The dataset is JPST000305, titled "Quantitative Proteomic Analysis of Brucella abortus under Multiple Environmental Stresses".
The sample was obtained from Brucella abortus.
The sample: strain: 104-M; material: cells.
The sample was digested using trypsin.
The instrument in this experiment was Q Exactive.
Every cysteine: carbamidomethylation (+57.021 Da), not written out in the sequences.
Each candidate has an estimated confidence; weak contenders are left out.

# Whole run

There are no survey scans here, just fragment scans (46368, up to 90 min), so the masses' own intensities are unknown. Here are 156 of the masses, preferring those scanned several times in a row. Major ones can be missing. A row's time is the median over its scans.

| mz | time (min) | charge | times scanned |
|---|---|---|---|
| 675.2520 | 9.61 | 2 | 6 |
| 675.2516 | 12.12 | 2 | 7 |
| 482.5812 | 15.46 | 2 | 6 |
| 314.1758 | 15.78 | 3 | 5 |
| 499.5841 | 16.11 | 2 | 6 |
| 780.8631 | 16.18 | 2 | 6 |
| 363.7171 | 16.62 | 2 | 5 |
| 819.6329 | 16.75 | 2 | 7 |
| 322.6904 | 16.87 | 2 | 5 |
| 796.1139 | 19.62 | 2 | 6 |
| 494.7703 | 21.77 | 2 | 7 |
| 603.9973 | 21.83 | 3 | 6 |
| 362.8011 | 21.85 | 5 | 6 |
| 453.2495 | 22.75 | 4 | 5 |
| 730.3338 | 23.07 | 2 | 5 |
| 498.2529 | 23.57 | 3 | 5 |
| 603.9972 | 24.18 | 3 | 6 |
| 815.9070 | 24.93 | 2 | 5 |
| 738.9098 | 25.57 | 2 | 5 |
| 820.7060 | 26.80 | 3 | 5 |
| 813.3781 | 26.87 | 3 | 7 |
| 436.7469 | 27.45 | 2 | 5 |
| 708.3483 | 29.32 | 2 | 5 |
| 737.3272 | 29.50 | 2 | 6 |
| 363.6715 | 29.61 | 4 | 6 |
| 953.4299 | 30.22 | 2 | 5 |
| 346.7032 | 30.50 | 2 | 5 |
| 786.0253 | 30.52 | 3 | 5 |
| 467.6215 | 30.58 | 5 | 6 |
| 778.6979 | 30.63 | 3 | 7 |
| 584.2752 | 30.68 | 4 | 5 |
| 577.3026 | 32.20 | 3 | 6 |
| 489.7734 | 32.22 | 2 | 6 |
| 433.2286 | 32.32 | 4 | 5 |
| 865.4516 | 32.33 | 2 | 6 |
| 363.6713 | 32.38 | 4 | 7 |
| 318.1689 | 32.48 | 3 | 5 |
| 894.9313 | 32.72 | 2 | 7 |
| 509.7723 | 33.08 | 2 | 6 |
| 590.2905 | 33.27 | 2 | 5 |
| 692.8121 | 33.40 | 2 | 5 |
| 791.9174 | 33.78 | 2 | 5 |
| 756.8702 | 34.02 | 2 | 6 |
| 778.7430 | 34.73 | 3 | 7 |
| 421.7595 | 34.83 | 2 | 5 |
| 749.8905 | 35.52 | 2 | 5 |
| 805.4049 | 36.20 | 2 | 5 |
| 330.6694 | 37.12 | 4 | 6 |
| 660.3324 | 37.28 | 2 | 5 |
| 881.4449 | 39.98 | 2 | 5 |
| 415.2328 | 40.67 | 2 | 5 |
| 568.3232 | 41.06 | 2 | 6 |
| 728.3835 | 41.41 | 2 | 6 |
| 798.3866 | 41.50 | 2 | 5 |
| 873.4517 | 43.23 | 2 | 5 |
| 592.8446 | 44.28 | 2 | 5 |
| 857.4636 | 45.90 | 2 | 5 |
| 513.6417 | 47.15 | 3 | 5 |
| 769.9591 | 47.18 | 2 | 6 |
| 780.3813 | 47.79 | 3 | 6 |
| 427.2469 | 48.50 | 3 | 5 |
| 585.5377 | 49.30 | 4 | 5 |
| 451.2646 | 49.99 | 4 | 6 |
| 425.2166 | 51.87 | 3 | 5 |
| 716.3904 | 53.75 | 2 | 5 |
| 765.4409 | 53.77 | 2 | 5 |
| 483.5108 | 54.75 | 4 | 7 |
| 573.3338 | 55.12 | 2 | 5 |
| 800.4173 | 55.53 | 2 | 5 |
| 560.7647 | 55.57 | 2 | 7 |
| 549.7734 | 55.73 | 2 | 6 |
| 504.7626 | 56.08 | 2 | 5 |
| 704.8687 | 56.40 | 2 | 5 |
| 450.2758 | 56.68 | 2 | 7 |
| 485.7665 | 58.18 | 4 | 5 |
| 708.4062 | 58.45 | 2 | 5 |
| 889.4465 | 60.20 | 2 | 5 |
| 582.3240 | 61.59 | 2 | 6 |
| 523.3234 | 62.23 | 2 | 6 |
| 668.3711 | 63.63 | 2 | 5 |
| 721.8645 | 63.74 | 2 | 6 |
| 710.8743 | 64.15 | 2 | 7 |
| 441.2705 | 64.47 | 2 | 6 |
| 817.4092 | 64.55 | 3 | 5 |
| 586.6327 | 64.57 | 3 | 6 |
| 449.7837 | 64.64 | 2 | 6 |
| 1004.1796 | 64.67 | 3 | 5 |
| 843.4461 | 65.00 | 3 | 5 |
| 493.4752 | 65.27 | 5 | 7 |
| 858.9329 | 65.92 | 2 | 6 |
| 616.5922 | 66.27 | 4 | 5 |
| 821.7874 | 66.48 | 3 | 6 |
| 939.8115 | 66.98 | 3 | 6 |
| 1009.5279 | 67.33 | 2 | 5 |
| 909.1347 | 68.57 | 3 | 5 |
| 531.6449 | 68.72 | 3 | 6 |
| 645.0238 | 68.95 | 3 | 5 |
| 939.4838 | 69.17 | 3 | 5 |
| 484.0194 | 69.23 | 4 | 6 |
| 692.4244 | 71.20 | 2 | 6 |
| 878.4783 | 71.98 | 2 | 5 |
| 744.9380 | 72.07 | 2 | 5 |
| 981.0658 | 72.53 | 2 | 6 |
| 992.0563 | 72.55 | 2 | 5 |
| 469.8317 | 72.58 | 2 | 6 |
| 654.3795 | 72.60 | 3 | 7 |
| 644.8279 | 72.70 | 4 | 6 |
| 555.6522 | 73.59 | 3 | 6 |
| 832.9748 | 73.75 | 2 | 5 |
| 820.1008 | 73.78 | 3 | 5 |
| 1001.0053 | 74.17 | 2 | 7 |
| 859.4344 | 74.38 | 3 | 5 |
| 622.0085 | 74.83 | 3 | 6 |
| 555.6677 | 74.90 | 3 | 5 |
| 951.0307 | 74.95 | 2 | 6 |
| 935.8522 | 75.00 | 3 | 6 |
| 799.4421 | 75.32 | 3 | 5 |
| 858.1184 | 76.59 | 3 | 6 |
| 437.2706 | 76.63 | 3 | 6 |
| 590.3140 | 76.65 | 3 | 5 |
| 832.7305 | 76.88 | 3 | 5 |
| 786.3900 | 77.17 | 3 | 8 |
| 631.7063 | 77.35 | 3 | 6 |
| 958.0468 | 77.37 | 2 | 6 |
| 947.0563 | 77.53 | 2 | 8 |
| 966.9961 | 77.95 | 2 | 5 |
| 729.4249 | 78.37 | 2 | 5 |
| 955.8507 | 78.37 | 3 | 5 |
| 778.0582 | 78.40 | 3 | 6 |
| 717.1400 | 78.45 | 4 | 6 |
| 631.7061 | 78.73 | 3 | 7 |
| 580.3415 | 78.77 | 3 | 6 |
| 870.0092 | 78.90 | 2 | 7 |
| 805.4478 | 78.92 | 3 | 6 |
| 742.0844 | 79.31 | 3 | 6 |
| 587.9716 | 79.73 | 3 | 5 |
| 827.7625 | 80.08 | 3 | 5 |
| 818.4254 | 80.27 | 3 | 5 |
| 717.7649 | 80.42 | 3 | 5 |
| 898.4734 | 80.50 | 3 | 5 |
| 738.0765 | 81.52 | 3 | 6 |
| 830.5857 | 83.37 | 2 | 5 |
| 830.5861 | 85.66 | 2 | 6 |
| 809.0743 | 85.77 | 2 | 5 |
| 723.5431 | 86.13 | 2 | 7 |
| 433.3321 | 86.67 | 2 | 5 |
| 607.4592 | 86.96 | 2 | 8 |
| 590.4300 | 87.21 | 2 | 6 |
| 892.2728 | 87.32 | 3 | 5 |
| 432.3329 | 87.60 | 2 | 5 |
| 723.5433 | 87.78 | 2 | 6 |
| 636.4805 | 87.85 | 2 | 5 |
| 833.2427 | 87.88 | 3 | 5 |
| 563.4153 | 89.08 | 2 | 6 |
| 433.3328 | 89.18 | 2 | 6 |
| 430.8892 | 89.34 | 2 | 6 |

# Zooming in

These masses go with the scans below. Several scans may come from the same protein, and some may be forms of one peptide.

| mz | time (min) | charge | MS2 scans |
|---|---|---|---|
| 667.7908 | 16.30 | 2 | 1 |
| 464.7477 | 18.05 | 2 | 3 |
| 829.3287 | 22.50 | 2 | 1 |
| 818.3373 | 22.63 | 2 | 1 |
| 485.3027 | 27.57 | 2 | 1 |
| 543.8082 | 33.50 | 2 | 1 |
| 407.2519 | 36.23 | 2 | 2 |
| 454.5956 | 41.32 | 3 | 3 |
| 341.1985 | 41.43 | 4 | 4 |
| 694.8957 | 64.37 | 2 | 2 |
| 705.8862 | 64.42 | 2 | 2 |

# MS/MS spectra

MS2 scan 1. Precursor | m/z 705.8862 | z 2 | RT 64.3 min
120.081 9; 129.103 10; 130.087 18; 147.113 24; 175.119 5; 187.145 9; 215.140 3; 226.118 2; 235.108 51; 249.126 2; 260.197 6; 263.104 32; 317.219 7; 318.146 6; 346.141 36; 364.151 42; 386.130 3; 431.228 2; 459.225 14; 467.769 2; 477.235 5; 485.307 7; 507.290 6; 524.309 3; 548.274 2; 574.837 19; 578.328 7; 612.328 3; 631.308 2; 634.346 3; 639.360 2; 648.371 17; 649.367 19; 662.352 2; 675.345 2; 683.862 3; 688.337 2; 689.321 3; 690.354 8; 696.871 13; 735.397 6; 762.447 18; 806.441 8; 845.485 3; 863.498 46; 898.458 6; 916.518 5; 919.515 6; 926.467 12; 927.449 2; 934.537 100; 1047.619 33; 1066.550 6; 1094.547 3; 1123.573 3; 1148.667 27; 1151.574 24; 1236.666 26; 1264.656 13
Assignment: no reliable match

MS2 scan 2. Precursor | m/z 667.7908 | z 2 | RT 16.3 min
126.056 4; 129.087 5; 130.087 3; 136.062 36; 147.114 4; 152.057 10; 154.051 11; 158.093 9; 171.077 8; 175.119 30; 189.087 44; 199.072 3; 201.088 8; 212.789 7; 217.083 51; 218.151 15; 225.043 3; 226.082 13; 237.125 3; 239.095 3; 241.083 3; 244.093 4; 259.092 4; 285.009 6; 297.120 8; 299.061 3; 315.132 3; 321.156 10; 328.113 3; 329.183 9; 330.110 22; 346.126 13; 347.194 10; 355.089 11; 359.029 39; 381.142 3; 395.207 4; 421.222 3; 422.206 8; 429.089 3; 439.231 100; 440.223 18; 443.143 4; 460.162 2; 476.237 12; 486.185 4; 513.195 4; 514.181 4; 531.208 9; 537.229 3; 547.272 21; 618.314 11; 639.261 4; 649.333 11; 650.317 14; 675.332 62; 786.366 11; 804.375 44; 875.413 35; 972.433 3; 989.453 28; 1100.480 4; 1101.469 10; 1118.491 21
Assignment: SEENAEGAAEEAK
ID confidence: 99%
From: Large ribosomal subunit protein bL25 (rplY, Q57BY2)
Explained peaks:
ion	m/z
y1-NH3	130.087
y1	147.114
a2	189.087
b2-H2O	199.072
internal AE	201.088
b2	217.083
y2	218.151
internal EN-H2O	226.082
internal EE-H2O	241.083
internal EN	244.093
internal EE	259.092
internal ENA-H2O	297.120
internal ENA	315.132
b3-H2O	328.113
y3-H2O	329.183
b3	346.126
y3	347.194
b4-NH3	443.143
y4	476.237
b5-H2O	513.195
b5-NH3	514.181
b5	531.208
y5	547.272
y6	618.314
y7	675.332
y8-H2O	786.366
y8	804.375
y9	875.413
y10-NH3	972.433
y10	989.453
y11-H2O	1100.480
y11-NH3	1101.469
y11	1118.491

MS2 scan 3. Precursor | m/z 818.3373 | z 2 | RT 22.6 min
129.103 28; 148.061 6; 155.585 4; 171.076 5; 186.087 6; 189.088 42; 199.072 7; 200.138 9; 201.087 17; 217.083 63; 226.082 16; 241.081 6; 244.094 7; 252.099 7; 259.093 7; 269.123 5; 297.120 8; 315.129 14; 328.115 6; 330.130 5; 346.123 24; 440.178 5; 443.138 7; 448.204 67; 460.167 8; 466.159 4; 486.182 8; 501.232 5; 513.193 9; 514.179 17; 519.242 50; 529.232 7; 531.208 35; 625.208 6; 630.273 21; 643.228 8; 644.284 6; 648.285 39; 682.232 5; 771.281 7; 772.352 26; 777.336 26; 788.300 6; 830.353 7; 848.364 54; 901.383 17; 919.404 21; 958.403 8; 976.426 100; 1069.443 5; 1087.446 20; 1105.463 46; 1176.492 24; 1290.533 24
Against scan 2, this peptide measures about 301.09 Da heavier. Recurring here: scan 2's b2, b3 and b5. Moved by the same mass: that scan's y1 to 448.204 (y4 here), y2 to 519.242 (y5 here), y3 to 648.285 (y6 here), y4 to 777.336 (y7 here), y5 to 848.364 (y8 here).
Assignment: SEENAEGAAEEAKDGE
ID confidence: 99%
From: Large ribosomal subunit protein bL25 (rplY, Q57BY2)
Explained peaks:
ion	m/z
y1	148.061
internal NA	186.087
a2	189.088
b2-H2O	199.072
internal AK	200.138
internal AE	201.087
b2	217.083
internal EN-H2O	226.082
internal EE-H2O	241.081
internal EN	244.094
internal EE	259.093
internal ENA-H2O	297.120
internal ENA	315.129
b3-H2O	328.115
internal AEE	330.130
b3	346.123
b4-NH3	443.138
y4	448.204
b4	460.167
y5-H2O	501.232
b5-H2O	513.193
b5-NH3	514.179
y5	519.242
b5	531.208
y6-H2O	630.273
b6-NH3	643.228
y6	648.285
b8-NH3	771.281
y7	777.336
b8	788.300
y8-H2O	830.353
y8	848.364
y9-H2O	901.383
y9	919.404
y10-H2O	958.403
y10	976.426
y11-H2O	1087.446
y11	1105.463
y12	1176.492
y13	1290.533

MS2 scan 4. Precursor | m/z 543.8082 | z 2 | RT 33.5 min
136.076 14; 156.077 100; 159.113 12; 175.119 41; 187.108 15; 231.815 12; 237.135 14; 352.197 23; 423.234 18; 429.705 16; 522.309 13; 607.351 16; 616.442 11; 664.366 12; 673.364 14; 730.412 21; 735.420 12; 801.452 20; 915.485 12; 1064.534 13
Assignment: SVVHVNVPVH
ID confidence: 99%
From: Large ribosomal subunit protein bL25 (rplY, Q57BY2)
Explained peaks:
ion	m/z
y1	156.077
a2	159.113
b2	187.108
y2-H2O	237.135
y3	352.197
b4	423.234
b5	522.309
y6	664.366
b7	735.420
y7	801.452

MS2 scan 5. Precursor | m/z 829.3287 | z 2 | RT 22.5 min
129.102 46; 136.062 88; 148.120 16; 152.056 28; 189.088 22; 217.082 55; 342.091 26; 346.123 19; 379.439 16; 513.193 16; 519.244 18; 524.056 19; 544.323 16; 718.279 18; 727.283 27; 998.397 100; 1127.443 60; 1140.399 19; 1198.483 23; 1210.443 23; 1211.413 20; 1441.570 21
Against scan 3, the neutral mass is about 21.98 Da heavier. The peaks in common include that scan's b2, b3 and y5. Moved by the same mass: that scan's y10 to 998.397, y11 to 1127.443, y12 to 1198.483.
Assignment: SEENAEGAAEEAKDGE + a sodium ion in place of a proton (+21.982 Da) (site open)
ID confidence: 90%
From: Large ribosomal subunit protein bL25 (rplY, Q57BY2)
Explained peaks:
ion	m/z
a2	189.088
b2	217.082
b3	346.123
b5-H2O	513.193
y5	519.244
b14-H2O^2	718.279
b14^2	727.283
y10	998.397
y11	1127.443
y12	1198.483
b12	1210.443
y14	1441.570

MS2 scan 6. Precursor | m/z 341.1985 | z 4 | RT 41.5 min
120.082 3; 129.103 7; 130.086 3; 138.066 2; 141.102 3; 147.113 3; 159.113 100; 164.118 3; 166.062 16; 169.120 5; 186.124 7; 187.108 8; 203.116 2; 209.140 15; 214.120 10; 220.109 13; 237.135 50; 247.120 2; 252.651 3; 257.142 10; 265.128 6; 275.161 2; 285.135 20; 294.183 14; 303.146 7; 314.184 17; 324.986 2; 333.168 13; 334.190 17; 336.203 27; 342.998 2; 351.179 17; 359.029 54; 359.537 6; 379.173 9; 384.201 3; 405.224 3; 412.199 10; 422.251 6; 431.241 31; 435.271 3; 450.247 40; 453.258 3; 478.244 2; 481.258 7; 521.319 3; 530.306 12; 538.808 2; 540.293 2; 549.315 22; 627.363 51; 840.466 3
Against scan 4, the neutral mass is about 275.16 Da heavier. The peaks in common include scan 4's b2. Moved by the same mass: scan 4's y1 to 431.241 (y3 here), y3 to 627.363 (y5 here).
Assignment: SVVHVNVPVHFK
ID confidence: 99%
From: Large ribosomal subunit protein bL25 (rplY, Q57BY2)
Explained peaks:
ion	m/z
imm. F	120.082
y1-H2O	129.103
y1-NH3	130.086
y1	147.113
a2	159.113
b2	187.108
b4-H2O^2	203.116
b5-H2O^2	252.651
y4-NH3^2	257.142
y2	294.183
y5^2	314.184
internal PVH	334.190
internal VVH	336.203
internal HVN	351.179
y9^3	359.537
internal VHF	384.201
b4-H2O	405.224
y3	431.241
internal VVHV	435.271
internal VHVN	450.247
internal PVHF	481.258
y4	530.306
y9^2	538.808
y5	627.363
y7	840.466

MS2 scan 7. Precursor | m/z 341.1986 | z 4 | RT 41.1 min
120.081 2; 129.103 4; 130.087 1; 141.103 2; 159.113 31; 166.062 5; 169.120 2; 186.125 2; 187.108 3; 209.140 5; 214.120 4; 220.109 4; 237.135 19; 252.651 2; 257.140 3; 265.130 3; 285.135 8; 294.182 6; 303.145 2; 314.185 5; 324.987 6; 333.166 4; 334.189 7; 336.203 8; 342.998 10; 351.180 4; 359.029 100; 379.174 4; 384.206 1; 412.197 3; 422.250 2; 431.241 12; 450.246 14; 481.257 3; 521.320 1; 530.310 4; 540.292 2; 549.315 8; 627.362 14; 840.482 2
Same precursor as scan 6 and at about the same time. Recurring here: scan 6's b2, y2, y3, y4, y5, y5^2 and y7.
Assignment: SVVHVNVPVHFK
ID confidence: 99%
From: Large ribosomal subunit protein bL25 (rplY, Q57BY2)
Explained peaks:
ion	m/z
imm. F	120.081
y1-H2O	129.103
y1-NH3	130.087
a2	159.113
b2	187.108
b5-H2O^2	252.651
y2	294.182
y5^2	314.185
internal PVH	334.189
internal VVH	336.203
internal HVN	351.180
internal VHF	384.206
y3	431.241
internal VHVN	450.246
internal PVHF	481.257
y4	530.310
y5	627.362
y7	840.482

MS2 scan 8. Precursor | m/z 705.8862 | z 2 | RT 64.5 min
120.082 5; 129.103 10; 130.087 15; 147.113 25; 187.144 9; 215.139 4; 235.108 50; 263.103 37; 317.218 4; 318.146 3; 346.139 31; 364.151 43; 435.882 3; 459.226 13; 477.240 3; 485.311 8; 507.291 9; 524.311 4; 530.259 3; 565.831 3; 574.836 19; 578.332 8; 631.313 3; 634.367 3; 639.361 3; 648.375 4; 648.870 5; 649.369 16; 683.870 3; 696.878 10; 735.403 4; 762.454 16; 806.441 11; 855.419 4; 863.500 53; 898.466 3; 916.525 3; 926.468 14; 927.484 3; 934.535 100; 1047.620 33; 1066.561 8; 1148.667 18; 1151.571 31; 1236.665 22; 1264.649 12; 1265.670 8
Assignment: unassigned

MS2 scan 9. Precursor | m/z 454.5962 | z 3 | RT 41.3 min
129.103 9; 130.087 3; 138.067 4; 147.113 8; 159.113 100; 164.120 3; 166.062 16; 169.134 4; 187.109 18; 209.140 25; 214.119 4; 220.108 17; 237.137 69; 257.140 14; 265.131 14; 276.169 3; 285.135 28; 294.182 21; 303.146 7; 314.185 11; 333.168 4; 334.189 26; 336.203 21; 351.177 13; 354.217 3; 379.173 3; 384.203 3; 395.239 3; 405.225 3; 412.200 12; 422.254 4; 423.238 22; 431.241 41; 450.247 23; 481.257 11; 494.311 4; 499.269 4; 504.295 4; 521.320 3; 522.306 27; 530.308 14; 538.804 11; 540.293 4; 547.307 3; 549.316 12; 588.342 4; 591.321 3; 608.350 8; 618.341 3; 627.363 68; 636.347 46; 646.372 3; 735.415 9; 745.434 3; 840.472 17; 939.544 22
The same neutral mass as scan 7, at another charge and at about the same time. The peaks in common include scan 7's b2, y2, y3, y4, y5, y5^2 and y7.
Assignment: SVVHVNVPVHFK
ID confidence: 99%
From: Large ribosomal subunit protein bL25 (rplY, Q57BY2)
Explained peaks:
ion	m/z
y1-H2O	129.103
y1-NH3	130.087
y1	147.113
a2	159.113
b2	187.109
internal VH-CO	209.140
internal VN	214.119
internal VH	237.137
internal HF-CO	257.140
internal HF	285.135
y2	294.182
y5^2	314.185
internal PVH	334.189
internal VVH	336.203
internal HVN	351.177
internal VHF	384.203
a4	395.239
b4-H2O	405.225
b4	423.238
y3	431.241
internal VHVN	450.247
internal PVHF	481.257
a5	494.311
b5-H2O	504.295
b5	522.306
y4	530.308
y9^2	538.804
y10^2	588.342
a6	608.350
b6-H2O	618.341
y5	627.363
b6	636.347
b7	735.415
y7	840.472
y8	939.544

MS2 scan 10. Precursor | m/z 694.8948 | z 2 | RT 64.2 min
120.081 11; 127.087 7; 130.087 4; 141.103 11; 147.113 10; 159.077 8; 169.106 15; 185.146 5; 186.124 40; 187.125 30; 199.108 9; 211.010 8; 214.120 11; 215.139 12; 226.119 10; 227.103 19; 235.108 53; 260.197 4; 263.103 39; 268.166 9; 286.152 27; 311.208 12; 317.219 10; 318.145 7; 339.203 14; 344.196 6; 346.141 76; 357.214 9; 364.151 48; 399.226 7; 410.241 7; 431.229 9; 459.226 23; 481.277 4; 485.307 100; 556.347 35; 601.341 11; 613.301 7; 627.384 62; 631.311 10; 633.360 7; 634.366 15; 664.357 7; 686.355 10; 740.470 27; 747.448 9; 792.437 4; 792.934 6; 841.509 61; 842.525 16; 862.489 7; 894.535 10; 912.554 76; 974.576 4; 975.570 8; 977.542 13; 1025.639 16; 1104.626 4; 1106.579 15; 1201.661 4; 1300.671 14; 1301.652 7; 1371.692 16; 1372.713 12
Assignment: DFTIATIAAPAGLK
ID confidence: 99%
From: Large ribosomal subunit protein bL25 (rplY, Q57BY2)
Explained peaks:
ion	m/z
imm. F	120.081
y1-NH3	130.087
y1	147.113
internal TI	215.139
internal PAG	226.119
a2	235.108
y2	260.197
b2	263.103
y3	317.219
internal PAGL	339.203
b3-H2O	346.141
internal ATIA	357.214
b3	364.151
b4-H2O	459.226
y5	485.307
y6	556.347
y7	627.384
b6-H2O	631.311
y8	740.470
y9	841.509
y10-H2O	894.535
y10	912.554
y11	1025.639

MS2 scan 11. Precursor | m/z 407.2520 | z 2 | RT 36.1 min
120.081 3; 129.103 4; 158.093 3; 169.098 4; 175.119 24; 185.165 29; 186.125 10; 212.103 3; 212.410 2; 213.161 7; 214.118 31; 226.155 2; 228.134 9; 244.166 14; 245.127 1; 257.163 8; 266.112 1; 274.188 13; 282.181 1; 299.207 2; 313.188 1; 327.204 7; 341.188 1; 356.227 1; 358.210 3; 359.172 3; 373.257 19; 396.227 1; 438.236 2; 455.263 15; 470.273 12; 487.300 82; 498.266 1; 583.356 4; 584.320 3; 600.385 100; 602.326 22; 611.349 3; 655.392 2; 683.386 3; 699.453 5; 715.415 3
Assignment: GGVLNVVR
ID confidence: 99%
From: Large ribosomal subunit protein bL25 (rplY, Q57BY2)
Explained peaks:
ion	m/z
y1-NH3	158.093
y1	175.119
internal VL-CO	185.165
a3	186.125
internal VL	213.161
b3	214.118
internal LN	228.134
y2-NH3	257.163
y2	274.188
a4	299.207
internal NVV	313.188
b4	327.204
y3-NH3	356.227
y3	373.257
y4-NH3	470.273
y4	487.300
y5-NH3	583.356
y5	600.385
y6	699.453

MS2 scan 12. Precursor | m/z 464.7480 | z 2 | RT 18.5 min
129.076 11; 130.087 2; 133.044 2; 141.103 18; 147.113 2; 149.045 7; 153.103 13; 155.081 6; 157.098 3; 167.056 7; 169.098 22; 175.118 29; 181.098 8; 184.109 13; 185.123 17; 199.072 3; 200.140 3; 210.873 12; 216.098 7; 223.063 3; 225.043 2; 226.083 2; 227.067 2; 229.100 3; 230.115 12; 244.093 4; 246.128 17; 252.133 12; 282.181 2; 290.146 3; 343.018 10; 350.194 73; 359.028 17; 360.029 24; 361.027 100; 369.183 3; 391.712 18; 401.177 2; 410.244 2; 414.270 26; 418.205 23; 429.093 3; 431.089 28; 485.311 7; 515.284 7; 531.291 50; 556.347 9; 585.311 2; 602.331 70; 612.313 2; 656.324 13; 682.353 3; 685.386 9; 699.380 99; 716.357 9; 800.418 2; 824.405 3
Assignment: GATPAIQDR
ID confidence: 99%
From: Large ribosomal subunit protein bL25 (rplY, Q57BY2)
Explained peaks:
ion	m/z
internal PA-CO	141.103
internal PA	169.098
y1	175.118
internal QD-CO	216.098
b3	230.115
internal QD	244.093
internal PAI	282.181
y2	290.146
y6^2	350.194
y7-H2O^2	391.712
y3-NH3	401.177
y3	418.205
y4	531.291
y5	602.331
y6-NH3	682.353
y6	699.380
y7	800.418

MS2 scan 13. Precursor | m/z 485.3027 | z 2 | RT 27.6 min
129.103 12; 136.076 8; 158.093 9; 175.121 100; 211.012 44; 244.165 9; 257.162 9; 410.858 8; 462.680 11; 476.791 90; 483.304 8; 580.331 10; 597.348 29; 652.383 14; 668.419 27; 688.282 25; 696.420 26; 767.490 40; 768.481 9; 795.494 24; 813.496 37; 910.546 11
Assignment: RGGVLNVVR
ID confidence: 99%
From: Large ribosomal subunit protein bL25 (rplY, Q57BY2)
Explained peaks:
ion	m/z
y1-NH3	158.093
y1	175.121
y2-NH3	257.162
p-NH3^2	476.791
b5	483.304
b6-NH3	580.331
b6	597.348
a7	668.419
b7	696.420
a8	767.490
b8	795.494
y8	813.496

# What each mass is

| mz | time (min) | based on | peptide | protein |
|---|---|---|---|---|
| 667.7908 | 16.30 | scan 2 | SEENAEGAAEEAK | rplY |
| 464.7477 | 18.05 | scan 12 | GATPAIQDR | rplY |
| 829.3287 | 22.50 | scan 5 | SEENAEGAAEEAKDGE with a sodium ion in place of a proton (+21.982 Da); the site is not settled | rplY |
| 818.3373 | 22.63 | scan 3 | SEENAEGAAEEAKDGE | rplY |
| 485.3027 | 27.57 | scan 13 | RGGVLNVVR | rplY |
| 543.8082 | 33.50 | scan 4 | SVVHVNVPVH | rplY |
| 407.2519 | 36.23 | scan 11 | GGVLNVVR | rplY |
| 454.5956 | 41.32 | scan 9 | SVVHVNVPVHFK | rplY |
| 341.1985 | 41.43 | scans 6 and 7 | SVVHVNVPVHFK | rplY |
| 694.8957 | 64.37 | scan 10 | DFTIATIAAPAGLK | rplY |
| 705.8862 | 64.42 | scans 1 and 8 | unknown | - |

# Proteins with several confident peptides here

- Scans 2, 3, 4, 5, 6, 7, 9, 10, 11, 12 and 13: 8 peptides of Large ribosomal subunit protein bL25 (rplY, Q57BY2). These scans cover residues 101-112, 122-130 and 169-207 of its 207 residues.